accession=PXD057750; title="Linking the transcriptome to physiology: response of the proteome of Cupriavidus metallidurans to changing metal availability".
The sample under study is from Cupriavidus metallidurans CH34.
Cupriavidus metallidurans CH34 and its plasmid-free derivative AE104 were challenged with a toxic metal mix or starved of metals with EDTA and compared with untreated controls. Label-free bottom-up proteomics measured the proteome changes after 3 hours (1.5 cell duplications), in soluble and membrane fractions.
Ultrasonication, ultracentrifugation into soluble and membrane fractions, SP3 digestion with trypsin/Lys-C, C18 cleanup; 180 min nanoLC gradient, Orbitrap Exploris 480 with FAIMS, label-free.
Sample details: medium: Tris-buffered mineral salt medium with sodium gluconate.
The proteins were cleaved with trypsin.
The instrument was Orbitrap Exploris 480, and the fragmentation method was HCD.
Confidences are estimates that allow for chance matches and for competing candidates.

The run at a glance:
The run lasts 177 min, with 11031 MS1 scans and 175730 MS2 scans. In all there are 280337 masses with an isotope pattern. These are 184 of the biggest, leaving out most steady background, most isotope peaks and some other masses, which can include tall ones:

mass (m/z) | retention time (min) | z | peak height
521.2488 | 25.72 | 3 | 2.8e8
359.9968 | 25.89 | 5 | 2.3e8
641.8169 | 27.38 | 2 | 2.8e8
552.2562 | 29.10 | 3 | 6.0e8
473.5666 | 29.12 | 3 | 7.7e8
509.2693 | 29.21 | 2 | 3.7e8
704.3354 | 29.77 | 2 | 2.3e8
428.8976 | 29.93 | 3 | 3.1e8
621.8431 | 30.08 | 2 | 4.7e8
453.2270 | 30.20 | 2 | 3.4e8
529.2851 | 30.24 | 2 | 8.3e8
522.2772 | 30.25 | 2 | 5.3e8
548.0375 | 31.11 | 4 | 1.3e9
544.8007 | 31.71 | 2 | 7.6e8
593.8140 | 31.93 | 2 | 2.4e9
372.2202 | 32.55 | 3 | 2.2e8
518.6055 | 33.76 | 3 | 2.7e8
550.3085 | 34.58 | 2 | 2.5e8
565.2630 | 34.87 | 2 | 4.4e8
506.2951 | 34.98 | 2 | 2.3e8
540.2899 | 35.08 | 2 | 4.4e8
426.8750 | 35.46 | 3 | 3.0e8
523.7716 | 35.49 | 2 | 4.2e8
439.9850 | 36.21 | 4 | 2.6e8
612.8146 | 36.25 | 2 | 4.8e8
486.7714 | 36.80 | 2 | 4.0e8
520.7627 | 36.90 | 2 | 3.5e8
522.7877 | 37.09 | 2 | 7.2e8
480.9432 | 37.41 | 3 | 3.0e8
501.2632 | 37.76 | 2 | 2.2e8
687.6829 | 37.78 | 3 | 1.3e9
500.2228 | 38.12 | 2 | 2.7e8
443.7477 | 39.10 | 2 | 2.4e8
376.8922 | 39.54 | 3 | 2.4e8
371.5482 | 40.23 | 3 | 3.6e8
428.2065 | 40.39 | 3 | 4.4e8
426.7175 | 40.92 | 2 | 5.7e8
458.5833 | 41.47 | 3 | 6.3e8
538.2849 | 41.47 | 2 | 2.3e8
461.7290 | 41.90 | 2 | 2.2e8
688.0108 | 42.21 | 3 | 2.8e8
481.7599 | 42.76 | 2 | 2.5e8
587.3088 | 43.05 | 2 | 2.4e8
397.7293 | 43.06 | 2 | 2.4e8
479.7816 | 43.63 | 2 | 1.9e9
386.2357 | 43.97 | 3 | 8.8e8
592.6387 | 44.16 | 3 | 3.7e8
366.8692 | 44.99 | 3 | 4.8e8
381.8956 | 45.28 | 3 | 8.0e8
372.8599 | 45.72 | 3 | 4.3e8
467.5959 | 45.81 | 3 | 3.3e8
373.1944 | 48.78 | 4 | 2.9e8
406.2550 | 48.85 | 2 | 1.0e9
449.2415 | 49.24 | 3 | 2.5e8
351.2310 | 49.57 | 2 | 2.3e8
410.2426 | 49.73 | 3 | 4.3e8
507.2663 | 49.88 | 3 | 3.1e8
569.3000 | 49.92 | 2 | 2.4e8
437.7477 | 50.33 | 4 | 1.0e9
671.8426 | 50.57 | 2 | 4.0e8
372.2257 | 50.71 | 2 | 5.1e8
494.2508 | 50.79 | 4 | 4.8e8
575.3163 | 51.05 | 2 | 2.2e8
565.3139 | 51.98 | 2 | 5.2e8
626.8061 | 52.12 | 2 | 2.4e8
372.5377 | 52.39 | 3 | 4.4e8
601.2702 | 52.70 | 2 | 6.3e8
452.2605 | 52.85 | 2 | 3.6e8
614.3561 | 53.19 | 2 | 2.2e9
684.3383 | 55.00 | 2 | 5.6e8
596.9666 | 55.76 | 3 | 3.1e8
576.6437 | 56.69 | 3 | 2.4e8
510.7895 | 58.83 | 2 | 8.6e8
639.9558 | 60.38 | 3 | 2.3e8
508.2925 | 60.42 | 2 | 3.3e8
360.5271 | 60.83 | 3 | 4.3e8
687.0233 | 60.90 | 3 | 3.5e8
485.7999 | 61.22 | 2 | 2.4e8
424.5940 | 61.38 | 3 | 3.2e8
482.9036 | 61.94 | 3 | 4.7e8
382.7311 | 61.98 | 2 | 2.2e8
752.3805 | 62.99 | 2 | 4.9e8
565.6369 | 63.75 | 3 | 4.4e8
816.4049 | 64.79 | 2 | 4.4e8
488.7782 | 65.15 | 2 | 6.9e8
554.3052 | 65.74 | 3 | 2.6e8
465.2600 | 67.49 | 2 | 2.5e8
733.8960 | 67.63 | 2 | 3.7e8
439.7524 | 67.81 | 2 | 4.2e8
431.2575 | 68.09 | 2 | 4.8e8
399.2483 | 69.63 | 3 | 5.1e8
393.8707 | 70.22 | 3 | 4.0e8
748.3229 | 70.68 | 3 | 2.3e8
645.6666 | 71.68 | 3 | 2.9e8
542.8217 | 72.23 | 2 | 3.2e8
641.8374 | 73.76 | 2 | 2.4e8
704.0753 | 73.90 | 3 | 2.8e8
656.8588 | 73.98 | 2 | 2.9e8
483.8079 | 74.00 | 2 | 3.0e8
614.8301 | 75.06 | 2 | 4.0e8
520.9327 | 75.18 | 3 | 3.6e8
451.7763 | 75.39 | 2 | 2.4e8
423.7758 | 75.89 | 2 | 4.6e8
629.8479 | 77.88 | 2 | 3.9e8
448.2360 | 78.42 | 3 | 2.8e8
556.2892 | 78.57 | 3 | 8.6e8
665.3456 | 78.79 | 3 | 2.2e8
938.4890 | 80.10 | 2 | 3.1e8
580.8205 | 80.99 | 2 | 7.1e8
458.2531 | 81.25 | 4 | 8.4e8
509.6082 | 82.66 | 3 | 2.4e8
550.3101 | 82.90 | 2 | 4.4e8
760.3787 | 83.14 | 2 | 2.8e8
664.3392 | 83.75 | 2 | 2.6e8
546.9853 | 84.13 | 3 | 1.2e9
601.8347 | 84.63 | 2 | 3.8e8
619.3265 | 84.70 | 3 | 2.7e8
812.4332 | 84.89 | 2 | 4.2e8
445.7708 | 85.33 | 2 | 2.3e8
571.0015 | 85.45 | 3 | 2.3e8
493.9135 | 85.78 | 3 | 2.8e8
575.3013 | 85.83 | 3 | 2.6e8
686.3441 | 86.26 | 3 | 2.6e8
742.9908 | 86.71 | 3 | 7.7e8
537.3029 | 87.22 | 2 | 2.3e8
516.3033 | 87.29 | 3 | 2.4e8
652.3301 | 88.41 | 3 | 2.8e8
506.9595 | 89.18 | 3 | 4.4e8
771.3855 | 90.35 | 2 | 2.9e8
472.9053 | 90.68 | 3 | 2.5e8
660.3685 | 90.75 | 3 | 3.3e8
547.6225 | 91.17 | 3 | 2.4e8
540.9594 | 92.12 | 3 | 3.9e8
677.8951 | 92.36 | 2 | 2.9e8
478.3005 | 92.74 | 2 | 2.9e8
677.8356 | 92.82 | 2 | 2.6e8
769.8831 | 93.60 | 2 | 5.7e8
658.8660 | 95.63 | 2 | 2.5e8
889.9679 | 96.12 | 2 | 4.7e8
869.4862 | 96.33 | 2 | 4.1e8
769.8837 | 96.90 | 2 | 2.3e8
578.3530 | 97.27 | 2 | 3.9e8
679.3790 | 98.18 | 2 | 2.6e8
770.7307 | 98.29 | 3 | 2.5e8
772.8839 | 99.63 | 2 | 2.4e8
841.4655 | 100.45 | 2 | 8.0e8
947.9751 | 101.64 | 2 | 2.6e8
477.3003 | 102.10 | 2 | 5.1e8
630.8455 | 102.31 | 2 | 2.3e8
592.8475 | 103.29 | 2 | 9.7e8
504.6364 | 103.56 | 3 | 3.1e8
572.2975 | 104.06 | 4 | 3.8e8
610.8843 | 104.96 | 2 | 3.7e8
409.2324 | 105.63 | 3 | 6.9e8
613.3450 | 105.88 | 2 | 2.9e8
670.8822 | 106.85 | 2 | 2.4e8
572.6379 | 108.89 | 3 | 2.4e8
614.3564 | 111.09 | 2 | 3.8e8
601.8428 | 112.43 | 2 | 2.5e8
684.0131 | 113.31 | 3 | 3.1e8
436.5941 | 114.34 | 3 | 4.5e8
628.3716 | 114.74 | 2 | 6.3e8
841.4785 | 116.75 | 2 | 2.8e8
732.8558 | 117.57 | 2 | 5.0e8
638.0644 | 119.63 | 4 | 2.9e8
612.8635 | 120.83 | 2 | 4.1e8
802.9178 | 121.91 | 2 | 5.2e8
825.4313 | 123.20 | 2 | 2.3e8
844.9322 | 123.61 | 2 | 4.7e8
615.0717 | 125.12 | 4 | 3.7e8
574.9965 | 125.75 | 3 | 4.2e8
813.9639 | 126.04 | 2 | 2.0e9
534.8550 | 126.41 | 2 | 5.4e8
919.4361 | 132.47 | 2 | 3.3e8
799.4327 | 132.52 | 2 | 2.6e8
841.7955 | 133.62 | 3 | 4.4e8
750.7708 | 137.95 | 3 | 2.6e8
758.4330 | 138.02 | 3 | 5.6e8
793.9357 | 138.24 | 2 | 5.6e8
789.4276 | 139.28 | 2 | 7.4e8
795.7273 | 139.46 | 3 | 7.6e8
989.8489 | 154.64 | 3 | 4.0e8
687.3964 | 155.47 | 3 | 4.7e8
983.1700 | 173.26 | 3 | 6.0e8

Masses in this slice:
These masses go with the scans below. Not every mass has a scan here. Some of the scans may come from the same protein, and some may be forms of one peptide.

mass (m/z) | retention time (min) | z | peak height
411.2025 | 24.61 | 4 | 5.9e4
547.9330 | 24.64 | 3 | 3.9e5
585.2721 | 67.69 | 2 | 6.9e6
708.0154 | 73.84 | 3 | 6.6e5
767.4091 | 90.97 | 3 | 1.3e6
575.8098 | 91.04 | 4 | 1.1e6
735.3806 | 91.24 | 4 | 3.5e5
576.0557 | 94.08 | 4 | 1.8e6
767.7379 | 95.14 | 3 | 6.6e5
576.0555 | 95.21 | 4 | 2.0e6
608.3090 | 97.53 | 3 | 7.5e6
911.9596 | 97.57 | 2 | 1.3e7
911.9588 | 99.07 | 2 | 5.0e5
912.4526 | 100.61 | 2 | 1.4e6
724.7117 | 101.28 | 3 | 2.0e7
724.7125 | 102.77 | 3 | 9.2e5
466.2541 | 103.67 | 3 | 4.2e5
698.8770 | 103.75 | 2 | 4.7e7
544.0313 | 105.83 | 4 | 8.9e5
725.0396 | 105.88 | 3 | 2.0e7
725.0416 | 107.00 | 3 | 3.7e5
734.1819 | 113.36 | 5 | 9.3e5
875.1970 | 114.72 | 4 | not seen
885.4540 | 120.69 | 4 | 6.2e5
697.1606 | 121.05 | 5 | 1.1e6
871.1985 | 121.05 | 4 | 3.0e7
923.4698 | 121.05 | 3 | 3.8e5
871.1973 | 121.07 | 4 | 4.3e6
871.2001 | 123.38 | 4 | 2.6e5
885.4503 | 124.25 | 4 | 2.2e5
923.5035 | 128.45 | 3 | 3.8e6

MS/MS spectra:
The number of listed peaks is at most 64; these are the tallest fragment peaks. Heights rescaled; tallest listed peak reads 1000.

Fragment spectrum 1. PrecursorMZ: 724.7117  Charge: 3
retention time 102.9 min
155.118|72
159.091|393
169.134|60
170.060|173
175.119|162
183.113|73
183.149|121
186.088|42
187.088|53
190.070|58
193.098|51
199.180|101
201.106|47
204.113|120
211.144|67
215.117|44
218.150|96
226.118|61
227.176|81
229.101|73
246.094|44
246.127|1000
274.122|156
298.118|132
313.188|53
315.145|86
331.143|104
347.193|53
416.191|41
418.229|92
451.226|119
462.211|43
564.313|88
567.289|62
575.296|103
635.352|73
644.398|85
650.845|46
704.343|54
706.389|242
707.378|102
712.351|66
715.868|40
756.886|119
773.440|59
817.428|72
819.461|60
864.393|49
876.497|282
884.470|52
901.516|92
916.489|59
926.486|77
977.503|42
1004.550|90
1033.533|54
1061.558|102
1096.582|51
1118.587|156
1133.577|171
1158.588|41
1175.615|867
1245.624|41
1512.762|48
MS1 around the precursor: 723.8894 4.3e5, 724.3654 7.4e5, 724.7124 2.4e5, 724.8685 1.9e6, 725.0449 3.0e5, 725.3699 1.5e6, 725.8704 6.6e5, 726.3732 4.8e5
Assignment: LLAAAGYPDGFGLTLHATNNR (fairly high, 90%)
Source protein: Extracellular solute-binding, family 5 ABC-type transporter protein (Rmet_2496, Q1LKF3)
Peaks accounted for:
175.119 y1
575.296 y5
712.351 y6
926.486 y8
1096.582 y10
650.845 y12^2
1512.762 y14
756.886 y14^2
227.176 b2
1133.577 b12
199.180 a2

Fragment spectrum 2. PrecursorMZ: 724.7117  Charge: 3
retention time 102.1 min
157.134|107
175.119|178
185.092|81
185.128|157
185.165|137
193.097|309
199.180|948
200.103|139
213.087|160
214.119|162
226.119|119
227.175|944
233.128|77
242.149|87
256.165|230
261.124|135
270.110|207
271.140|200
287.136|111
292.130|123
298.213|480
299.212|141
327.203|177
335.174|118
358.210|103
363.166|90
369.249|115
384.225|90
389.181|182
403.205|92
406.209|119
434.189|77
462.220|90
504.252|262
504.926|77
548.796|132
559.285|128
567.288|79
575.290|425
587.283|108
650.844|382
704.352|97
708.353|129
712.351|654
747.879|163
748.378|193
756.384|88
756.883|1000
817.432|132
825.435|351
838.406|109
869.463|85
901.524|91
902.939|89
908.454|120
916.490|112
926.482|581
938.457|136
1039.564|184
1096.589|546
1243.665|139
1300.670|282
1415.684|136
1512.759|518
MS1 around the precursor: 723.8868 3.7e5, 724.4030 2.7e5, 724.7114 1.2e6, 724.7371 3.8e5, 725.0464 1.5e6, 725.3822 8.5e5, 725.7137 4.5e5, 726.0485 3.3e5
The same precursor as scan 1. Shared peaks include scan 1's y1, y5, y6, y8, y10, y12^2, y14 and y14^2.
Assignment: LLAAAGYPDGFGLTLHATNNR (high, 99%)
Source protein: Extracellular solute-binding, family 5 ABC-type transporter protein (Rmet_2496, Q1LKF3)
Peaks accounted for:
175.119 y1
403.205 y3
504.252 y4
575.290 y5
712.351 y6
825.435 y7
926.482 y8
1039.564 y9
1096.589 y10
548.796 y10^2
1243.665 y11
1300.670 y12
650.844 y12^2
708.353 y13^2
1512.759 y14
756.883 y14^2
838.406 y15^2
227.175 b2
298.213 b3
369.249 b4
747.879 y14-H2O^2
748.378 y14-NH3^2
199.180 a2
157.134 LA-CO internal
185.092 PD-CO internal
185.128 LA internal
200.103 AAG internal
213.087 PD internal
214.119 AAA internal
233.128 YP-CO internal
256.165 LAA internal
261.124 YP internal
270.110 PDG internal
271.140 AAAG internal
287.136 ATN internal
292.130 AGY internal
327.203 LAAA internal
363.166 AAGY internal
389.181 AGYP internal
587.283 PDGFGL internal

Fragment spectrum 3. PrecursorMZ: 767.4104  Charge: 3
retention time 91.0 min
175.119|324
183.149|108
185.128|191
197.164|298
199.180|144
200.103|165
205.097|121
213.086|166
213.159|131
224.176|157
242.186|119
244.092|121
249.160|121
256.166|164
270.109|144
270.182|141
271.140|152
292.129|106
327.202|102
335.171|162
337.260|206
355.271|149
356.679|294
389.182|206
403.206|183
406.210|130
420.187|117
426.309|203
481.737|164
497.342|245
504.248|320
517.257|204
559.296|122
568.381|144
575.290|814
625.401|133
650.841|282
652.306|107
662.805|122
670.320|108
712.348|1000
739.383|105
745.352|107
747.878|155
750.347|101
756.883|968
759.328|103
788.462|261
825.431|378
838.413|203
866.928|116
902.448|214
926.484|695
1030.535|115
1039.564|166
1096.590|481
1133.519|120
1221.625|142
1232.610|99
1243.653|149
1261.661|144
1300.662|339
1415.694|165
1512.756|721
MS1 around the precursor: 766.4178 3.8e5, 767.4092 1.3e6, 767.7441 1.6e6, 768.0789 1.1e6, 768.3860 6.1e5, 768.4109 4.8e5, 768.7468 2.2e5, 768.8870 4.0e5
Compared with scan 1, this peptide measures about 128.10 Da heavier. Recurring here: that scan's y1, y5, y6, y8, y10, y12^2, y14 and y14^2. Shifted by that mass: scan 1's b2 to 355.271 (b3 here), b12 to 1261.661 (b13 here).
Assignment: KLLAAAGYPDGFGLTLHATNNR (high, 99%)
Source protein: Extracellular solute-binding, family 5 ABC-type transporter protein (Rmet_2496, Q1LKF3)
Peaks accounted for:
175.119 y1
403.206 y3
504.248 y4
575.290 y5
712.348 y6
356.679 y6^2
825.431 y7
926.484 y8
1039.564 y9
1096.590 y10
1243.653 y11
1300.662 y12
650.841 y12^2
1415.694 y13
1512.756 y14
756.883 y14^2
838.413 y15^2
866.928 y16^2
902.448 y17^2
242.186 b2
355.271 b3
426.309 b4
497.342 b5
568.381 b6
625.401 b7
788.462 b8
1261.661 b13
747.878 y14-H2O^2
224.176 b2-H2O
337.260 b3-H2O
185.128 LA internal
200.103 AAG internal
205.097 GF internal
213.086 PD internal
256.166 LAA internal
270.109 PDG internal
271.140 AAAG internal
292.129 AGY internal
327.202 LAAA internal
389.182 AGYP internal

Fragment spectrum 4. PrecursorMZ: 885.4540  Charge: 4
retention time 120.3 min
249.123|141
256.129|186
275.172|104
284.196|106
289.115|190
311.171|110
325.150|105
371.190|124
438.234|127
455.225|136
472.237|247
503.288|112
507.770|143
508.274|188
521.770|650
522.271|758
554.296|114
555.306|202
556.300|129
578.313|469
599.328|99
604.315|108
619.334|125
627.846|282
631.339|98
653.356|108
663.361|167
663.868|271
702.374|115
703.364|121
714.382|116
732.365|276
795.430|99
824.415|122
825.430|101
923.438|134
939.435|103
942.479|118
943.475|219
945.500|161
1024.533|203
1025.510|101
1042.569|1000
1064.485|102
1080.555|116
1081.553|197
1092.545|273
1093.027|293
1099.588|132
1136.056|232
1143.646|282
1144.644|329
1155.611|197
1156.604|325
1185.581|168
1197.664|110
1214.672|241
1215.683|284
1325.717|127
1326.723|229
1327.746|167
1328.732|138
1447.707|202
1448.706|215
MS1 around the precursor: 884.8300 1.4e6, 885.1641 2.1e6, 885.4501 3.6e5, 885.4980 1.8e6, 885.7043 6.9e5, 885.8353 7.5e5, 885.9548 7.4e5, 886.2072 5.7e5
Assignment: IMEGLAVPASSIVSPQIFGH[+57.0215]PGTKPDAYDVEGAK (very low, 30%); or IMEGLAVPASSIVSPQIFGHPGTK[+57.0215]PDAYDVEGAK (very low, 5%); or anything else (medium, 65%)
The doubt is over which residue is modified.
Source protein: Extracellular solute-binding, family 5 ABC-type transporter protein (Rmet_2496, Q1LKF3), if the peptide is right
Fragments explained for the first candidate:
275.172 y3
503.288 y5
1064.485 y10
1447.707 y14
923.438 y17^2
1092.545 y20^2
1136.056 y21^2
1185.581 y22^2
942.479 y27^3
714.382 b7
1448.706 y14 M+1

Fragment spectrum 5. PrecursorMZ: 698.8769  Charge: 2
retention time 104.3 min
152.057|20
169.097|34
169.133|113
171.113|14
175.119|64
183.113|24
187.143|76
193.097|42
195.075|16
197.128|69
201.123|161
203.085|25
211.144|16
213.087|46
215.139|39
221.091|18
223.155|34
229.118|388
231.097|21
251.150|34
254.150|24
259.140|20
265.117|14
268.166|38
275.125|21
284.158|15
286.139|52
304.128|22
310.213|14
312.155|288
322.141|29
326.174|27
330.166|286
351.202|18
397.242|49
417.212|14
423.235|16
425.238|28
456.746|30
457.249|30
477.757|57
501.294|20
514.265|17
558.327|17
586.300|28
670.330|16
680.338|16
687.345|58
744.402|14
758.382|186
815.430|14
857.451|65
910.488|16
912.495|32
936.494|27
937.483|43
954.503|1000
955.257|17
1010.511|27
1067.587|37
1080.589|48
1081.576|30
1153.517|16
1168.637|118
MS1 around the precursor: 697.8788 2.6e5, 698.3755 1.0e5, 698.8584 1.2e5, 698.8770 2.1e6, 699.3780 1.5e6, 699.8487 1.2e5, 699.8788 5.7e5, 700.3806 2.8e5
Assignment: VETLPVATYFTR (high, 99%)
Source protein: Extracellular solute-binding, family 5 ABC-type transporter protein (Rmet_2496, Q1LKF3)
Peaks accounted for:
175.119 y1
423.235 y3
586.300 y4
687.345 y5
758.382 y6
857.451 y7
954.503 y8
477.757 y8^2
1067.587 y9
1168.637 y10
229.118 b2
330.166 b3
259.140 y2-NH3
936.494 y8-H2O
937.483 y8-NH3
312.155 b3-H2O
425.238 b4-H2O
201.123 a2
169.133 PV-CO internal
171.113 VA internal
187.143 TL-CO internal
197.128 PV internal
211.144 LP internal
213.087 ET-H2O internal
215.139 TL internal
231.097 ET internal
265.117 TY internal
268.166 PVA internal
310.213 LPV internal

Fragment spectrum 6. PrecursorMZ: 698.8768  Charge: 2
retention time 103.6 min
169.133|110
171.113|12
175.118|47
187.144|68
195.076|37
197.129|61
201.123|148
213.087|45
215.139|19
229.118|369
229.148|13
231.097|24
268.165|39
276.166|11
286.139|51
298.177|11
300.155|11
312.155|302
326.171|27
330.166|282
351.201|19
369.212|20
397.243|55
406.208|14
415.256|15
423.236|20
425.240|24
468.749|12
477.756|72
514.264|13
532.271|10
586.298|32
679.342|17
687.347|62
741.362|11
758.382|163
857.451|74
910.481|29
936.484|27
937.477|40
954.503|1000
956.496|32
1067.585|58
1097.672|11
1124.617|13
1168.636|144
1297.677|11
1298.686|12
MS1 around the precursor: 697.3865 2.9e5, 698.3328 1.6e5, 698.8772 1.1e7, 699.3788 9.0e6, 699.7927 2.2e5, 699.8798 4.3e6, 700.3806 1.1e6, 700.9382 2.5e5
The same precursor as scan 5. Recurring here: that scan's y4, y5, y6, y7, y8, y8^2, y9 and y10.
Assignment: VETLPVATYFTR (high, 99%)
Source protein: Extracellular solute-binding, family 5 ABC-type transporter protein (Rmet_2496, Q1LKF3)
Peaks accounted for:
175.118 y1
276.166 y2
423.236 y3
586.298 y4
687.347 y5
758.382 y6
857.451 y7
954.503 y8
477.756 y8^2
1067.585 y9
1168.636 y10
1297.677 y11
229.118 b2
330.166 b3
406.208 y3-NH3
741.362 y6-NH3
936.484 y8-H2O
937.477 y8-NH3
468.749 y8-H2O^2
312.155 b3-H2O
425.240 b4-H2O
201.123 a2
169.133 PV-CO internal
171.113 VA internal
187.144 TL-CO internal
197.129 PV internal
213.087 ET-H2O internal
215.139 TL internal
231.097 ET internal
268.165 PVA internal
369.212 PVAT internal
679.342 PVATYF internal
1298.686 y11 M+1

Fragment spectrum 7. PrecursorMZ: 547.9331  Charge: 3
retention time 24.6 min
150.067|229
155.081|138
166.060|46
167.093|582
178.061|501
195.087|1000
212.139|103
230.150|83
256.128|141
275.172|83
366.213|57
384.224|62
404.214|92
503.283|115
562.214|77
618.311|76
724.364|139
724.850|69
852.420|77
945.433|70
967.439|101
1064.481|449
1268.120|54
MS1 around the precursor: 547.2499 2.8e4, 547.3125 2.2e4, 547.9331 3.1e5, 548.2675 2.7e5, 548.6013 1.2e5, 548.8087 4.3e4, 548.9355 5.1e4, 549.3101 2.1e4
Assignment: GHPGTKPDAYDVEGAK (high, 99%)
Source protein: Extracellular solute-binding, family 5 ABC-type transporter protein (Rmet_2496, Q1LKF3)
Peaks accounted for:
275.172 y3
404.214 y4
503.283 y5
618.311 y6
852.420 y8
967.439 y9
1064.481 y10
724.364 y14^2
195.087 b2
167.093 a2
155.081 PG internal
212.139 TK-H2O internal
230.150 TK internal
256.128 PGT internal
384.224 PGTK internal
562.214 PDAYD internal

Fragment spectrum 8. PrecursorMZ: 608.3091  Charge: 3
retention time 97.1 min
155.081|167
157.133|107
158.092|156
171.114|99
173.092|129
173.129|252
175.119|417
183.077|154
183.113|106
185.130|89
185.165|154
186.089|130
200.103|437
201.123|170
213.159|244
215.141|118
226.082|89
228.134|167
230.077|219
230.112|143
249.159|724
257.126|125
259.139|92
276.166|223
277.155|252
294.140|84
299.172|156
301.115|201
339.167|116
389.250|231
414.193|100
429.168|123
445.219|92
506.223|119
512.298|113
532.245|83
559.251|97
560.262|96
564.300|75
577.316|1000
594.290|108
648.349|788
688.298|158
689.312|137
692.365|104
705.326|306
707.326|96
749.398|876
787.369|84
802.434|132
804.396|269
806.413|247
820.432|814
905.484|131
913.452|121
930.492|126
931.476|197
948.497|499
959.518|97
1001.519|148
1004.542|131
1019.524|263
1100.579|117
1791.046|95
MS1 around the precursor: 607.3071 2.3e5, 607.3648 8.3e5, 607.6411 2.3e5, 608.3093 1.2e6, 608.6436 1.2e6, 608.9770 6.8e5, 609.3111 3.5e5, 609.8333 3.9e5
Assignment: YLNDAQVAQATAGMLTR (high, 99%)
Source protein: Extracellular solute-binding, family 5 ABC-type transporter protein (Rmet_2496, Q1LKF3)
Peaks accounted for:
175.119 y1
276.166 y2
389.250 y3
577.316 y5
648.349 y6
749.398 y7
820.432 y8
948.497 y9
1019.524 y10
277.155 b2
506.223 b4
705.326 b6
804.396 b7
158.092 y1-NH3
802.434 y8-H2O
930.492 y9-H2O
931.476 y9-NH3
1001.519 y10-H2O
1100.579 y11-H2O
259.139 b2-H2O
559.251 b5-H2O
688.298 b6-NH3
787.369 b7-NH3
249.159 a2
155.081 AT-H2O internal
171.114 VA internal
173.092 AT internal
200.103 AQ internal
215.141 LT internal
228.134 LN internal
230.077 ND internal
230.112 TAG internal
299.172 AQV internal
301.115 NDA internal

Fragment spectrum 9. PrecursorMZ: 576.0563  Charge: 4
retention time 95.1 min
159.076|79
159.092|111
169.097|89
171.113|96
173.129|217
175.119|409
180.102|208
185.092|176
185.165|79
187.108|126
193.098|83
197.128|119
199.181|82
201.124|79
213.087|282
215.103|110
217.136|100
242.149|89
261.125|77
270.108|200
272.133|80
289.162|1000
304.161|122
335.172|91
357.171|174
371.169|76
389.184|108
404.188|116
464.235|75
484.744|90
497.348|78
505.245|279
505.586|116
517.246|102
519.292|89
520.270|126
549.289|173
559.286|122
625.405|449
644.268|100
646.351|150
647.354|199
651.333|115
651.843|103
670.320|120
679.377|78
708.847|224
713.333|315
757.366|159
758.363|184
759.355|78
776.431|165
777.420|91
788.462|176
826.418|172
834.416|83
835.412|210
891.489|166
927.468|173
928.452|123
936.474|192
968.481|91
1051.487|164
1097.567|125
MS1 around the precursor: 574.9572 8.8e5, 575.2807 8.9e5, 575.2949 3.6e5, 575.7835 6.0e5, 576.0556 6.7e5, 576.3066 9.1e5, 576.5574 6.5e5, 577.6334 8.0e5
Compared with scan 3, this peptide measures about 0.99 Da heavier. Shared peaks include scan 3's b5, b7, b8 and y1. Moved by the same mass, divided by the ion's charge: that scan's y3 to 404.188, y6 to 713.333, y6^2 to 357.171, y7 to 826.418, y8 to 927.468.
Assignment: KLLAAAGYPDGFGLTLHATN[+0.9840]NR (high, 98%)
Source protein: Extracellular solute-binding, family 5 ABC-type transporter protein (Rmet_2496, Q1LKF3)
Peaks accounted for:
175.119 y1
289.162 y2
404.188 y3
713.333 y6
357.171 y6^2
826.418 y7
927.468 y8
464.235 y8^2
1097.567 y10
549.289 y10^2
651.333 y12^2
708.847 y13^2
757.366 y14^2
497.348 b5
625.405 b7
788.462 b8
272.133 y2-NH3
171.113 GL internal
185.092 PD-CO internal
213.087 PD internal
261.125 YP internal
270.108 PDG internal
389.184 AGYP internal

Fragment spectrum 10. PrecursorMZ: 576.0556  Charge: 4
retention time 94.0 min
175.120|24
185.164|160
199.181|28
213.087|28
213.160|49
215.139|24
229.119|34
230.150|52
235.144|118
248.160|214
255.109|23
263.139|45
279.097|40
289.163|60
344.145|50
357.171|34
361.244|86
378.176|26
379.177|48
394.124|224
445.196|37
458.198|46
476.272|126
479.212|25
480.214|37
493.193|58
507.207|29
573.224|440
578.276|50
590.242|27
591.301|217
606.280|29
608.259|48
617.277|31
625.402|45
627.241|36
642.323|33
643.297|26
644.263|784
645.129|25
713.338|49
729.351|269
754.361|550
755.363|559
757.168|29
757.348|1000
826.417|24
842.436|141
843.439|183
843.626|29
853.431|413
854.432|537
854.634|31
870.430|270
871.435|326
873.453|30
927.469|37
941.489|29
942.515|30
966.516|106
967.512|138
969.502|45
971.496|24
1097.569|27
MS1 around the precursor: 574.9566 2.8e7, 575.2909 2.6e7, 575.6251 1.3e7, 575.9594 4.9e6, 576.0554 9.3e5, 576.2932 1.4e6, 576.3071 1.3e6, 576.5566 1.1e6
Assignment: KLLAAAGYPDGFGLTLHATN[+0.9840]NR (very low, 30%); or KLLAAAGYPDGFGLTLHATNN[+0.9840]R (very low, 5%); or anything else (medium, 65%)
The doubt is over which residue is modified.
Source protein: Extracellular solute-binding, family 5 ABC-type transporter protein (Rmet_2496, Q1LKF3), if the peptide is right
Fragments explained for the first candidate:
175.120 y1
289.163 y2
713.338 y6
357.171 y6^2
826.417 y7
927.469 y8
1097.569 y10
625.402 b7
642.323 y12-H2O^2

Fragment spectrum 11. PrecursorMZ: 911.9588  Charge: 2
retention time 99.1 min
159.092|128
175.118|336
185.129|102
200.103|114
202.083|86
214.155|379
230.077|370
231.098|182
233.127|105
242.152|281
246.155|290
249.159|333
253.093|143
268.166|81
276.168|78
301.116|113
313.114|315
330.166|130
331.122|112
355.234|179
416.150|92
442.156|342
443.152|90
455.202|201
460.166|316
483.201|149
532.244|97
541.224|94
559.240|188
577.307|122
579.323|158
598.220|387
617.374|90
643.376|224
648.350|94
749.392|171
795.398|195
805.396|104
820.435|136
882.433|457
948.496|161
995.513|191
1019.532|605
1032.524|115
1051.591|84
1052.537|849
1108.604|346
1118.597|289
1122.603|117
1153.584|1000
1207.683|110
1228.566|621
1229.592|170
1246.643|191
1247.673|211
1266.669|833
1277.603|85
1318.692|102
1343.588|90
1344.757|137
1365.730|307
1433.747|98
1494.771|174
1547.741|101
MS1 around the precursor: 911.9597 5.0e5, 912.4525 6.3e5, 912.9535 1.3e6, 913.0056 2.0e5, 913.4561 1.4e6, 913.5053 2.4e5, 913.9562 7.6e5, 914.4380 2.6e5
The same neutral mass as scan 8, in a different charge state, but 2 min later. The peaks in common include that scan's y1, y2, y5, y6, y7, y8, y9 and y10.
Assignment: YLNDAQVAQATAGMLTR (high, 99%)
Source protein: Extracellular solute-binding, family 5 ABC-type transporter protein (Rmet_2496, Q1LKF3)
Peaks accounted for:
175.118 y1
276.168 y2
577.307 y5
648.350 y6
749.392 y7
820.435 y8
948.496 y9
1019.532 y10
1118.597 y11
1246.643 y12
1547.741 b15
559.240 b5-H2O
1229.592 b12-NH3
249.159 a2
301.116 NDA internal

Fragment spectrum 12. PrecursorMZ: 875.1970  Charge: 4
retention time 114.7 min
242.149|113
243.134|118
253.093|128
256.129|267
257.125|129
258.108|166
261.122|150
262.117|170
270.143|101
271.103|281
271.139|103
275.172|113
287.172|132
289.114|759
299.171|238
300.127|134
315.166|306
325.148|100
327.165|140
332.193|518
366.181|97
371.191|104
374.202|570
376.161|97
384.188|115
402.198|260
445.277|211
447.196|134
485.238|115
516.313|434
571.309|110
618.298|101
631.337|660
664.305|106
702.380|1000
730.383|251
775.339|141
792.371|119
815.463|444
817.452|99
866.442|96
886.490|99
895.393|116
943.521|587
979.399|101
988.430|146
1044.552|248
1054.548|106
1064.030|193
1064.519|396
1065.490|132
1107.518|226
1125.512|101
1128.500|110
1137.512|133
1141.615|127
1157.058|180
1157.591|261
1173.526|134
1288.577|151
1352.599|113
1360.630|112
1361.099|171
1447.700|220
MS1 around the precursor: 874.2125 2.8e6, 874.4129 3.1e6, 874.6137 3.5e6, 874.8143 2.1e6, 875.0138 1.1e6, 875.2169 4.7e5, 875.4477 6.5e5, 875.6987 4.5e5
Assignment: IM[+15.9949]EGLAVPASSIVSPQIFGHPGTKPDAYDVEGAK (low, 60%); or anything else (low, 40%)
Source protein: Extracellular solute-binding, family 5 ABC-type transporter protein (Rmet_2496, Q1LKF3), if the peptide is right
Peaks accounted for:
275.172 y3
618.298 y6
1447.700 y14
1064.030 y20^2
1157.058 y22^2
261.122 b2
447.196 b4
730.383 b7
702.380 a7

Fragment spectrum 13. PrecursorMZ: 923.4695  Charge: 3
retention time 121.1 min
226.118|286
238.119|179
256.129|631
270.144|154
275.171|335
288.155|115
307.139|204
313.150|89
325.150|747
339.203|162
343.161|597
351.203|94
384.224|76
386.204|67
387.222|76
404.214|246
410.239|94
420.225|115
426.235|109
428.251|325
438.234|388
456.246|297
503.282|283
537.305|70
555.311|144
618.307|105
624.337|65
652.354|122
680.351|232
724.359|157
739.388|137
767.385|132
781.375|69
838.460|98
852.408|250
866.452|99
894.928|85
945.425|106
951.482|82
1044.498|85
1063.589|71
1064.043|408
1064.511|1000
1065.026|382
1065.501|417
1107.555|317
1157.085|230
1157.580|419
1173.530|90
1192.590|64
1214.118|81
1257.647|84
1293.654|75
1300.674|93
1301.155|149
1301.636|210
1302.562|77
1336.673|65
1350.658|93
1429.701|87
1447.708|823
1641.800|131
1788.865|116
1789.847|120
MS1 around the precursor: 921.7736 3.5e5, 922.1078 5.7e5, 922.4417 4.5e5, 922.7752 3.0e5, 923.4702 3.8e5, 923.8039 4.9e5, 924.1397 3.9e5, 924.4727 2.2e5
Compared with scan 7, this peptide measures about 1126.61 Da heavier. Recurring here: that scan's y3, y4, y5, y6, y8 and y14^2.
Assignment: PASSIVSPQIFGHPGTKPDAYDVEGAK (high, 99%)
Source protein: Extracellular solute-binding, family 5 ABC-type transporter protein (Rmet_2496, Q1LKF3)
Peaks accounted for:
275.171 y3
404.214 y4
503.282 y5
618.307 y6
781.375 y7
852.408 y8
1192.590 y11
1293.654 y12
1350.658 y13
1447.708 y14
724.359 y14^2
1641.800 y16
1788.865 y17
894.928 y17^2
951.482 y18^2
1064.043 y20^2
1107.555 y21^2
1157.085 y22^2
1300.674 y25^2
256.129 b3
343.161 b4
456.246 b5
555.311 b6
739.388 b8
386.204 y4-H2O
1429.701 y14-H2O
238.119 b3-H2O
325.150 b4-H2O
438.234 b5-H2O
537.305 b6-H2O
624.337 b7-H2O
652.354 b13-H2O^2
428.251 a5
226.118 PQ internal
270.144 SSI-H2O internal
288.155 SSI internal
313.150 SPQ internal
339.203 PQI internal
384.224 PGTK internal
387.222 SSIV internal
426.235 SPQI internal
680.351 PQIFGH internal
1157.580 y22^2 M+1

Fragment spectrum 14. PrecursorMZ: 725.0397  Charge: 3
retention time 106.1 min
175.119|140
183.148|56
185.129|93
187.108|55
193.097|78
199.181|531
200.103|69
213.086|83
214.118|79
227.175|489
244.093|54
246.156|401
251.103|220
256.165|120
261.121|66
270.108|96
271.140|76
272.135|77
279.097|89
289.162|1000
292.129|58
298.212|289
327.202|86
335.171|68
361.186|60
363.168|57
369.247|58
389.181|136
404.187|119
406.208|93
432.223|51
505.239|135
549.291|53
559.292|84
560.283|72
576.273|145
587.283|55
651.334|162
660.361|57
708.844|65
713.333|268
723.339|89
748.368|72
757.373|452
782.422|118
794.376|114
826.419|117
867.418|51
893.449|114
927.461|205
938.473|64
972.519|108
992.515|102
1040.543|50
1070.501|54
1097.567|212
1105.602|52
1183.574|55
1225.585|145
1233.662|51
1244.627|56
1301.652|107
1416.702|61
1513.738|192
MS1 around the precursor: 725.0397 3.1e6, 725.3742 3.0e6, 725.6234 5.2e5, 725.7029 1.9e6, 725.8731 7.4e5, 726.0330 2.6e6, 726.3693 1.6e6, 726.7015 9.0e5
Against scan 1, this peptide measures about 0.98 Da heavier. Recurring here: scan 1's b2 and y1. Moved by the same mass, divided by the ion's charge: that scan's y5 to 576.273, y6 to 713.333, y8 to 927.461, y10 to 1097.567, y12^2 to 651.334.
Assignment: LLAAAGYPDGFGLTLHATN[+0.9840]NR (high, 98%)
Source protein: Extracellular solute-binding, family 5 ABC-type transporter protein (Rmet_2496, Q1LKF3)
Peaks accounted for:
175.119 y1
289.162 y2
404.187 y3
505.239 y4
576.273 y5
713.333 y6
826.419 y7
927.461 y8
1040.543 y9
1097.567 y10
549.291 y10^2
1244.627 y11
1301.652 y12
651.334 y12^2
1416.702 y13
708.844 y13^2
1513.738 y14
757.373 y14^2
867.418 y16^2
227.175 b2
298.212 b3
369.247 b4
660.361 b7
272.135 y2-NH3
748.368 y14-H2O^2
199.181 a2
185.129 LA internal
200.103 AAG internal
213.086 PD internal
214.118 AAA internal
256.165 LAA internal
261.121 YP internal
270.108 PDG internal
271.140 AAAG internal
292.129 AGY internal
327.202 LAAA internal
363.168 AAGY internal
389.181 AGYP internal
587.283 PDGFGL internal

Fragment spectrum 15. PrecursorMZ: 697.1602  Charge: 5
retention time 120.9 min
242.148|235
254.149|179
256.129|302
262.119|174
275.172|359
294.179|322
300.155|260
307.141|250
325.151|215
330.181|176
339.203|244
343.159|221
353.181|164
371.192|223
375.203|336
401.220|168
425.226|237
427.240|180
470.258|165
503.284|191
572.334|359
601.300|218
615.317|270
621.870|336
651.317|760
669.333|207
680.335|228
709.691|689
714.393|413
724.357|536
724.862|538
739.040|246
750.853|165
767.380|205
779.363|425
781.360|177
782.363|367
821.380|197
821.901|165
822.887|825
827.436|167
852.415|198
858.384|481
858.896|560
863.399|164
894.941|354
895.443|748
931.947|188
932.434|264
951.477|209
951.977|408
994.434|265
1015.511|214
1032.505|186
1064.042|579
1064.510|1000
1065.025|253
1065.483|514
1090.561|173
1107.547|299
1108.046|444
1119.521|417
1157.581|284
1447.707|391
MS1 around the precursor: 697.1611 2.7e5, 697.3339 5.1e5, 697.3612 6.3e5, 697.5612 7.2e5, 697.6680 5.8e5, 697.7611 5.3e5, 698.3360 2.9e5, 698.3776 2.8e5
Compared with scan 13, the neutral mass is about 713.38 Da heavier. The two peak together, so the shorter may have broken off the longer in the ion source. The peaks in common include scan 13's y7, y8, y14, y14^2, y17^2, y18^2, y20^2 and y21^2.
Assignment: IMEGLAVPASSIVSPQIFGHPGTKPDAYDVEGAK (fairly high, 90%)
Source protein: Extracellular solute-binding, family 5 ABC-type transporter protein (Rmet_2496, Q1LKF3)
Peaks accounted for:
275.172 y3
503.284 y5
781.360 y7
852.415 y8
1064.510 y10
1447.707 y14
724.357 y14^2
894.941 y17^2
951.477 y18^2
1015.511 y19^2
1064.042 y20^2
709.691 y20^3
1107.547 y21^2
615.317 b6
714.393 b7
256.129 PAS internal
300.155 EGL internal
339.203 PQI internal
371.192 EGLA internal
724.862 y14^2 M+1
895.443 y17^2 M+1
951.977 y18^2 M+1
1108.046 y21^2 M+1

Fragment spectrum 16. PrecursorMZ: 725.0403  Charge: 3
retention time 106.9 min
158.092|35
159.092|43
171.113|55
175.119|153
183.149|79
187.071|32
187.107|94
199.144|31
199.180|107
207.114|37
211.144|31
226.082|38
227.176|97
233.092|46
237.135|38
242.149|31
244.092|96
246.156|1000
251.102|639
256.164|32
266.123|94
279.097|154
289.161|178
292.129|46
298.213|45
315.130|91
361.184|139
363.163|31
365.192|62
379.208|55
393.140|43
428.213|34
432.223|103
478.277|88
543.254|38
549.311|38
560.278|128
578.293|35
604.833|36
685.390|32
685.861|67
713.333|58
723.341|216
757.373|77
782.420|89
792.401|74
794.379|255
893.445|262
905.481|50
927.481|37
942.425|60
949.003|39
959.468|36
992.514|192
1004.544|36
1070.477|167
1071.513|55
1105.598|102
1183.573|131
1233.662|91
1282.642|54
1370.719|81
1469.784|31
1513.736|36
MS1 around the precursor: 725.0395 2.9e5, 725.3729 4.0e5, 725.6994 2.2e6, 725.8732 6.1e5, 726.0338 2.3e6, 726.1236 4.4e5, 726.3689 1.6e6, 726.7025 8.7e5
Same precursor as scan 14. The peaks in common include scan 14's b2, b3, y1, y2, y6, y14 and y14^2.
Assignment: LLAAAGYPDGFGLTLHATN[+0.9840]NR (medium, 75%); or LLAAAGYPDGFGLTLHATNN[+0.9840]R (very low, 5%); or anything else (very low, 20%)
The doubt is over which residue is modified.
Source protein: Extracellular solute-binding, family 5 ABC-type transporter protein (Rmet_2496, Q1LKF3), if the peptide is right
Fragments explained for the first candidate:
175.119 y1
289.161 y2
713.333 y6
1513.736 y14
757.373 y14^2
227.176 b2
298.213 b3
158.092 y1-NH3
199.180 a2

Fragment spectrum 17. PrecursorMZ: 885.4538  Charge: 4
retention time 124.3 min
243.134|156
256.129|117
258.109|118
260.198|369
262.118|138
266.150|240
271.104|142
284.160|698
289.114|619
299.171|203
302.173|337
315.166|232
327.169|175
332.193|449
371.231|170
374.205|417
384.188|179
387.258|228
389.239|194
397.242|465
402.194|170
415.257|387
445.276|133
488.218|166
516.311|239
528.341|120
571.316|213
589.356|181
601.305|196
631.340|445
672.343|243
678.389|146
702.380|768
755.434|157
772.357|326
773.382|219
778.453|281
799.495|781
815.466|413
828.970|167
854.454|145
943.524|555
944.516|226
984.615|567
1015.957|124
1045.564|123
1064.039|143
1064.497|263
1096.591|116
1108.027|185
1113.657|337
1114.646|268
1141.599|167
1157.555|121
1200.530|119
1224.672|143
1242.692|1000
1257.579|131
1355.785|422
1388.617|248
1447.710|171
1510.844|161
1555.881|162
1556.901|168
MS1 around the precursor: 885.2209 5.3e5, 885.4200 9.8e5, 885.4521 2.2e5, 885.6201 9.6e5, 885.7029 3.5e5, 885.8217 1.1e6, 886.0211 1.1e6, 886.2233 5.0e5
Assignment: [+57.0215]-IMEGLAVPASSIVSPQIFGHPGTKPDAYDVEGAK (very low, 25%); or IM[+57.0215]EGLAVPASSIVSPQIFGHPGTKPDAYDVEGAK (very low, 5%); or IME[+57.0215]GLAVPASSIVSPQIFGHPGTKPDAYDVEGAK (very low, 5%); or anything else (medium, 65%)
The doubt is over which residue is modified.
Source protein: Extracellular solute-binding, family 5 ABC-type transporter protein (Rmet_2496, Q1LKF3), if the peptide is right
Fragments explained for the first candidate:
1064.497 y10
1447.710 y14
1064.039 y20^2
488.218 b4
601.305 b5
672.343 b6

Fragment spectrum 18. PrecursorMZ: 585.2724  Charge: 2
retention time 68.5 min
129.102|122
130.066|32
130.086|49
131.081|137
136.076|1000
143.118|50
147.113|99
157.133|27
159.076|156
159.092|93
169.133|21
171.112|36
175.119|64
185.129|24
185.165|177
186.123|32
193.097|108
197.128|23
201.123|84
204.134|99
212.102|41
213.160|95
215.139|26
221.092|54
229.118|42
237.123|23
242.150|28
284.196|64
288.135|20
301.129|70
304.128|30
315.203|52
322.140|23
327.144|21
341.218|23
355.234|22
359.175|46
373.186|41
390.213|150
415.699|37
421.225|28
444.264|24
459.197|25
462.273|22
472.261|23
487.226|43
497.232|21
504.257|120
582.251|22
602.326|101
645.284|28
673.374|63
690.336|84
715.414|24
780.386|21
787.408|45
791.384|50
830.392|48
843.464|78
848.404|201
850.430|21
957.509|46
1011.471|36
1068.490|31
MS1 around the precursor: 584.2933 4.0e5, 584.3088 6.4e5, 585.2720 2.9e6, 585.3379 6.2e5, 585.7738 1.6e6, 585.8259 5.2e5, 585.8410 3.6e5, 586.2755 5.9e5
Assignment: TGYGTWNWGK (high, 99%)
Source protein: Extracellular solute-binding, family 5 ABC-type transporter protein (Rmet_2496, Q1LKF3)
Peaks accounted for:
147.113 y1
204.134 y2
390.213 y3
504.257 y4
690.336 y5
791.384 y6
848.404 y7
1011.471 y8
1068.490 y9
159.076 b2
322.140 b3
129.102 y1-H2O
130.086 y1-NH3
186.123 y2-H2O
373.186 y3-NH3
487.226 y4-NH3
830.392 y7-H2O
415.699 y7-H2O^2
497.232 y8-H2O^2
304.128 b3-H2O
131.081 a2
193.097 GY-CO internal
221.092 GY internal
288.135 TW internal
301.129 WN internal
459.197 GTWN internal
136.076 imm. Y
159.092 imm. W

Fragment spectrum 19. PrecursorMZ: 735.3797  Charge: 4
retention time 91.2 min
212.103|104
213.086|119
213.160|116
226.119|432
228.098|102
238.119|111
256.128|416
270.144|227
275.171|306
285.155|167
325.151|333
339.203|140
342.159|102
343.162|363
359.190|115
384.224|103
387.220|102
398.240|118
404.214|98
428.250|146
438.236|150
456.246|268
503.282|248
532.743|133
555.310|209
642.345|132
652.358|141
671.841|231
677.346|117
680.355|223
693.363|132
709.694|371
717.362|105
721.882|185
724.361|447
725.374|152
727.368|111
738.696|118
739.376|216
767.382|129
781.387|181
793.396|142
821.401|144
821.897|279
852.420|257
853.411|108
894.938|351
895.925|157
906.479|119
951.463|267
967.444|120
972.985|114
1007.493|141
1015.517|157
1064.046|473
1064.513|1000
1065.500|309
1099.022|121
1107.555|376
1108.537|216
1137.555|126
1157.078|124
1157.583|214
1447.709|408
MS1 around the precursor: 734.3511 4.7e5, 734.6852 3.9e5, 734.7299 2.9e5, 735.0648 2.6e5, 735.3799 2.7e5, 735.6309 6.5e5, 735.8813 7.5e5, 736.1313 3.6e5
Against scan 13, this peptide measures about 170.10 Da heavier. Shared peaks include scan 13's y8, y14, y14^2, y17^2, y18^2, y20^2, y21^2 and y22^2.
Assignment: AVPASSIVSPQIFGHPGTKPDAYDVEGAK (high, 99%)
Source protein: Extracellular solute-binding, family 5 ABC-type transporter protein (Rmet_2496, Q1LKF3)
Peaks accounted for:
275.171 y3
404.214 y4
503.282 y5
781.387 y7
852.420 y8
967.444 y9
1064.513 y10
532.743 y10^2
1447.709 y14
724.361 y14^2
821.401 y16^2
894.938 y17^2
951.463 y18^2
1015.517 y19^2
677.346 y19^3
1064.046 y20^2
709.694 y20^3
1107.555 y21^2
738.696 y21^3
1157.078 y22^2
339.203 b4
1099.022 y21-NH3^2
342.159 FGH internal
343.162 PASS internal
384.224 PGTK internal
456.246 PASSI internal
680.355 PQIFGH internal
821.897 y16^2 M+1
1157.583 y22^2 M+1

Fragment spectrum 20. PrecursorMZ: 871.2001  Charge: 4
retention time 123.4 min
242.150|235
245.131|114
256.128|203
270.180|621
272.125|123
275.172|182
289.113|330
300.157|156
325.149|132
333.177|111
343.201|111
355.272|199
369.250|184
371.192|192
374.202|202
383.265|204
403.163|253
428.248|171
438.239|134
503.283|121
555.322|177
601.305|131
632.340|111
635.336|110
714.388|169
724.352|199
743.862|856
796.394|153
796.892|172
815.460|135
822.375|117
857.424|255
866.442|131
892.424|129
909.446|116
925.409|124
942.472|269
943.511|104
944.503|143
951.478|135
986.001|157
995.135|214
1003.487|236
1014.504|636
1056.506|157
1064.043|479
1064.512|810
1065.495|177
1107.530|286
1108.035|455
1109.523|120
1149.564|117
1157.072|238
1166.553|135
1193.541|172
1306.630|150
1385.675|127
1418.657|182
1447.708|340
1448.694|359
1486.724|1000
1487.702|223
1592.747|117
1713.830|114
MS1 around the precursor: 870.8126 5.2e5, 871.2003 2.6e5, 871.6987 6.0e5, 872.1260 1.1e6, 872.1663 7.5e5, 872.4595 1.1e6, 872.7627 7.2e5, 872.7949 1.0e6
The same neutral mass as scan 15, in a different charge state, but 2 min later. Shared peaks include that scan's b7, y3, y5, y14, y14^2, y18^2, y20^2 and y21^2.
Assignment: IMEGLAVPASSIVSPQIFGHPGTKPDAYDVEGAK (fairly high, 90%)
Source protein: Extracellular solute-binding, family 5 ABC-type transporter protein (Rmet_2496, Q1LKF3)
Peaks accounted for:
275.172 y3
503.283 y5
1447.708 y14
724.352 y14^2
951.478 y18^2
1064.043 y20^2
1107.530 y21^2
1157.072 y22^2
245.131 b2
714.388 b7
942.472 y18-H2O^2
1108.035 y21^2 M+1

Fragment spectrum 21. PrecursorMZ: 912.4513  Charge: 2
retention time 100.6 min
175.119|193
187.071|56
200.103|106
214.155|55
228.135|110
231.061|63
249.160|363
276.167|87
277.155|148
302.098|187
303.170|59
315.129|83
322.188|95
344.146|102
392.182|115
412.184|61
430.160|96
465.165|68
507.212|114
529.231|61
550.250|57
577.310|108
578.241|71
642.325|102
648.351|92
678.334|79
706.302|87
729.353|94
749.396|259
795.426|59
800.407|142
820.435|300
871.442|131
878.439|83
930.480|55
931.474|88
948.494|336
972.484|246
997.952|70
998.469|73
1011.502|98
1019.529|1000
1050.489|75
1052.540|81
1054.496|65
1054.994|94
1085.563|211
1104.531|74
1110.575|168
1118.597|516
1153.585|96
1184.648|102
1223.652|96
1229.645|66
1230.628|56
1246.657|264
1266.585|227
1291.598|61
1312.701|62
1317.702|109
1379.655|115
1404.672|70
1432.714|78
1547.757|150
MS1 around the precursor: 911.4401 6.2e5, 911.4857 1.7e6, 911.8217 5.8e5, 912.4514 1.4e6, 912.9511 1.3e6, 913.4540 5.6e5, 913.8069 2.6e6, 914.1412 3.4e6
Relative to scan 8, the neutral mass is about 0.98 Da heavier. The peaks in common include scan 8's y1, y2, y5, y6, y7, y8, y9 and y10. Moved by the same mass: that scan's b4 to 507.212, b6 to 706.302.
Assignment: YLN[+0.9840]DAQVAQATAGMLTR (high, 99%)
Source protein: Extracellular solute-binding, family 5 ABC-type transporter protein (Rmet_2496, Q1LKF3)
Peaks accounted for:
175.119 y1
276.167 y2
577.310 y5
648.351 y6
749.396 y7
820.435 y8
948.494 y9
1019.529 y10
1118.597 y11
1246.657 y12
1317.702 y13
1432.714 y14
1547.757 y15
277.155 b2
392.182 b3
507.212 b4
578.241 b5
706.302 b6
930.480 y9-H2O
931.474 y9-NH3
1229.645 y12-NH3
249.160 a2
550.250 a5
187.071 DA internal
200.103 AQ internal
228.135 QV internal
231.061 N[+0.9840]D internal
302.098 N[+0.9840]DA internal
315.129 DAQ internal
344.146 LN[+0.9840]D internal
430.160 N[+0.9840]DAQ internal

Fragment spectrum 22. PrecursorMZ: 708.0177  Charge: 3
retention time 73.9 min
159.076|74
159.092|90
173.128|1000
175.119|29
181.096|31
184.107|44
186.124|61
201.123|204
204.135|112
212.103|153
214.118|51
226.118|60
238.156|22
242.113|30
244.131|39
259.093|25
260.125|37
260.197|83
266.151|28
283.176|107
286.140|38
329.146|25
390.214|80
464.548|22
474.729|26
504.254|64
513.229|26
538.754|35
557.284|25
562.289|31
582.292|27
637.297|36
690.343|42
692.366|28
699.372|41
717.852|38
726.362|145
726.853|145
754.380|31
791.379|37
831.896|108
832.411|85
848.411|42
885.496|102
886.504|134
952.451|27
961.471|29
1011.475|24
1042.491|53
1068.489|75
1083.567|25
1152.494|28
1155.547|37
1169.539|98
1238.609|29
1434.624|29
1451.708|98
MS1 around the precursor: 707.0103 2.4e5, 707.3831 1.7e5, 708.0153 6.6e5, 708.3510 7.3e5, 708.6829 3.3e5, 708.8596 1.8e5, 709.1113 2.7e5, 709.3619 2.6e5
Relative to scan 18, this peptide measures about 952.50 Da heavier. Shared peaks include scan 18's y2, y3, y4, y5, y6, y7, y8 and y9.
Assignment: SITGTPNPK[+57.0215]TGYGTWNWGK (medium, 75%); or anything else (very low, 25%)
Source protein: Extracellular solute-binding, family 5 ABC-type transporter protein (Rmet_2496, Q1LKF3), if the peptide is right
Peaks accounted for:
204.135 y2
390.214 y3
504.254 y4
690.343 y5
791.379 y6
848.411 y7
1011.475 y8
1068.489 y9
1169.539 y10
1451.708 y12
726.362 y12^2
831.896 y14^2
961.471 y17^2
201.123 b2
557.284 b6
186.124 y2-H2O
1152.494 y10-NH3
717.852 y12-NH3^2
952.451 y17-H2O^2
173.128 a2
159.076 TG internal
184.107 PN-CO internal
212.103 PN internal
242.113 TGT-H2O internal
260.125 TGT internal
283.176 PK[+57.0215] internal
159.092 imm. W

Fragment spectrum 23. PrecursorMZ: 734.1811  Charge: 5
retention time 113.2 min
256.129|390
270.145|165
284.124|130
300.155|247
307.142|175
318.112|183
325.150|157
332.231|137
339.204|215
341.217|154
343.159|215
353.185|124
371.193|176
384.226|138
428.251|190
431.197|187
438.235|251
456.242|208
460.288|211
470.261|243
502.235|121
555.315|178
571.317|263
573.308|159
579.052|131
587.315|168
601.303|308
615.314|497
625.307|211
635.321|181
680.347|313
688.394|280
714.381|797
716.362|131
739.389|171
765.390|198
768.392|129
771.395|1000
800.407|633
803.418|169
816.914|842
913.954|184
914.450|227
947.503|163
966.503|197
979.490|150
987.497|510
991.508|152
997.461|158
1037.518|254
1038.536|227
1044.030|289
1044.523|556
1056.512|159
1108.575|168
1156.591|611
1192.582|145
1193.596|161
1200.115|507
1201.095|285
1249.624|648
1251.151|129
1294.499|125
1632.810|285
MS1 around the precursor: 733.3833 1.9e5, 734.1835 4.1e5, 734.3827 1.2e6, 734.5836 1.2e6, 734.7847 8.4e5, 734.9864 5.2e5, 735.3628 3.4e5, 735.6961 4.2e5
Relative to scan 20, this peptide measures about 185.10 Da heavier. The peaks in common include scan 20's b7. Shifted by that mass, divided by the ion's charge: that scan's y5 to 688.394 (y6 here), y14 to 1632.810 (y15 here), y14^2 to 816.914 (y15^2 here), y18^2 to 1044.030 (y19^2 here), y20^2 to 1156.591 (y21^2 here).
Assignment: IMEGLAVPASSIVSPQIFGHPGTKPDAYDVEGAK[+57.0215]K (medium, 65%); or IMEGLAVPASSIVSPQIFGHPGTKPDAYDVEGAKK[+57.0215] (very low, 5%); or anything else (very low, 30%)
The doubt is over which residue is modified.
Source protein: Extracellular solute-binding, family 5 ABC-type transporter protein (Rmet_2496, Q1LKF3), if the peptide is right
Fragments explained for the first candidate:
332.231 y2
460.288 y4
688.394 y6
803.418 y7
966.503 y8
1037.518 y9
1249.624 y11
625.307 y11^2
768.392 y14^2
1632.810 y15
816.914 y15^2
913.954 y17^2
987.497 y18^2
1044.030 y19^2
1156.591 y21^2
771.395 y21^3
1200.115 y22^2
800.407 y22^3
431.197 b4
615.314 b6
714.381 b7
571.317 y5-H2O
680.347 y12-H2O^2
1038.536 b11-H2O
256.129 PAS internal
284.124 PDA internal
300.155 EGL internal
318.112 MEG internal
339.204 PQI internal
341.217 GLAV internal
343.159 PASS internal
371.193 EGLA internal
384.226 PGTK internal
456.242 PASSI internal
555.315 PASSIV internal
914.450 y17^2 M+1
1044.523 y19^2 M+1

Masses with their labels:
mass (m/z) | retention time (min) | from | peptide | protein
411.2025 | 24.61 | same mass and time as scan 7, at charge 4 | GHPGTKPDAYDVEGAK | Extracellular solute-binding, family 5 ABC-type transporter protein (Q1LKF3)
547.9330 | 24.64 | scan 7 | GHPGTKPDAYDVEGAK | Extracellular solute-binding, family 5 ABC-type transporter protein (Q1LKF3)
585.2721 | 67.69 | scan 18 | TGYGTWNWGK | Extracellular solute-binding, family 5 ABC-type transporter protein (Q1LKF3)
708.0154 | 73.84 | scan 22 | SITGTPNPK[+57.0215]TGYGTWNWGK (uncertain) | Extracellular solute-binding, family 5 ABC-type transporter protein (Q1LKF3), if the peptide is right
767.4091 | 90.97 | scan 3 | KLLAAAGYPDGFGLTLHATNNR | Extracellular solute-binding, family 5 ABC-type transporter protein (Q1LKF3)
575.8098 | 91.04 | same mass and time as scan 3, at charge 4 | KLLAAAGYPDGFGLTLHATNNR | Extracellular solute-binding, family 5 ABC-type transporter protein (Q1LKF3)
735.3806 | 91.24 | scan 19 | AVPASSIVSPQIFGHPGTKPDAYDVEGAK | Extracellular solute-binding, family 5 ABC-type transporter protein (Q1LKF3)
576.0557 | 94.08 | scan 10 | KLLAAAGYPDGFGLTLHATN[+0.9840]NR (only a guess) | Extracellular solute-binding, family 5 ABC-type transporter protein (Q1LKF3), if the peptide is right
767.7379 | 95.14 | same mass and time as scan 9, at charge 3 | KLLAAAGYPDGFGLTLHATN[+0.9840]NR | Extracellular solute-binding, family 5 ABC-type transporter protein (Q1LKF3)
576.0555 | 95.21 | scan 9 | KLLAAAGYPDGFGLTLHATN[+0.9840]NR | Extracellular solute-binding, family 5 ABC-type transporter protein (Q1LKF3)
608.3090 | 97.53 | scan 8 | YLNDAQVAQATAGMLTR | Extracellular solute-binding, family 5 ABC-type transporter protein (Q1LKF3)
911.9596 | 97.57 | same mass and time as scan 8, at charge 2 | YLNDAQVAQATAGMLTR | Extracellular solute-binding, family 5 ABC-type transporter protein (Q1LKF3)
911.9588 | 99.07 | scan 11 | YLNDAQVAQATAGMLTR | Extracellular solute-binding, family 5 ABC-type transporter protein (Q1LKF3)
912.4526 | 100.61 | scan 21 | YLN[+0.9840]DAQVAQATAGMLTR | Extracellular solute-binding, family 5 ABC-type transporter protein (Q1LKF3)
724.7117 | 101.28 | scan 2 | LLAAAGYPDGFGLTLHATNNR | Extracellular solute-binding, family 5 ABC-type transporter protein (Q1LKF3)
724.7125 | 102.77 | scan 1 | LLAAAGYPDGFGLTLHATNNR | Extracellular solute-binding, family 5 ABC-type transporter protein (Q1LKF3)
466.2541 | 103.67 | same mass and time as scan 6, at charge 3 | VETLPVATYFTR | Extracellular solute-binding, family 5 ABC-type transporter protein (Q1LKF3)
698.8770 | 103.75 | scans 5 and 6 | VETLPVATYFTR | Extracellular solute-binding, family 5 ABC-type transporter protein (Q1LKF3)
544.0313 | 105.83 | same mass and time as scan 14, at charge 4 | LLAAAGYPDGFGLTLHATN[+0.9840]NR | Extracellular solute-binding, family 5 ABC-type transporter protein (Q1LKF3)
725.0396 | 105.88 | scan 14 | LLAAAGYPDGFGLTLHATN[+0.9840]NR | Extracellular solute-binding, family 5 ABC-type transporter protein (Q1LKF3)
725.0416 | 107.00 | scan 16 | LLAAAGYPDGFGLTLHATN[+0.9840]NR (uncertain) | Extracellular solute-binding, family 5 ABC-type transporter protein (Q1LKF3), if the peptide is right
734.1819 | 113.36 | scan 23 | IMEGLAVPASSIVSPQIFGHPGTKPDAYDVEGAK[+57.0215]K (uncertain) | Extracellular solute-binding, family 5 ABC-type transporter protein (Q1LKF3), if the peptide is right
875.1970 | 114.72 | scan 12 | IM[+15.9949]EGLAVPASSIVSPQIFGHPGTKPDAYDVEGAK (uncertain) | Extracellular solute-binding, family 5 ABC-type transporter protein (Q1LKF3), if the peptide is right
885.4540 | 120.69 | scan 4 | IMEGLAVPASSIVSPQIFGH[+57.0215]PGTKPDAYDVEGAK (only a guess) | Extracellular solute-binding, family 5 ABC-type transporter protein (Q1LKF3), if the peptide is right
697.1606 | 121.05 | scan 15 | IMEGLAVPASSIVSPQIFGHPGTKPDAYDVEGAK | Extracellular solute-binding, family 5 ABC-type transporter protein (Q1LKF3)
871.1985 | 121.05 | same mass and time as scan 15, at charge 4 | IMEGLAVPASSIVSPQIFGHPGTKPDAYDVEGAK | Extracellular solute-binding, family 5 ABC-type transporter protein (Q1LKF3)
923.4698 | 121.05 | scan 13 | PASSIVSPQIFGHPGTKPDAYDVEGAK | Extracellular solute-binding, family 5 ABC-type transporter protein (Q1LKF3)
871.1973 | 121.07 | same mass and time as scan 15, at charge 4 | IMEGLAVPASSIVSPQIFGHPGTKPDAYDVEGAK | Extracellular solute-binding, family 5 ABC-type transporter protein (Q1LKF3)
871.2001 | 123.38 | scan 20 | IMEGLAVPASSIVSPQIFGHPGTKPDAYDVEGAK | Extracellular solute-binding, family 5 ABC-type transporter protein (Q1LKF3)
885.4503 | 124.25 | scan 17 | [+57.0215]-IMEGLAVPASSIVSPQIFGHPGTKPDAYDVEGAK (only a guess) | Extracellular solute-binding, family 5 ABC-type transporter protein (Q1LKF3), if the peptide is right
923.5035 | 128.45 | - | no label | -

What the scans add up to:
- Scans 1, 2, 3, 5, 6, 7, 8, 9, 11, 13, 14, 15, 18, 19, 20 and 21: 9 peptides of Extracellular solute-binding, family 5 ABC-type transporter protein (Rmet_2496, Q1LKF3). These scans cover residues 332-404, 411-422 and 455-464 of its 538 residues. Scans 4, 10, 12, 16, 17, 22 and 23 may belong here too.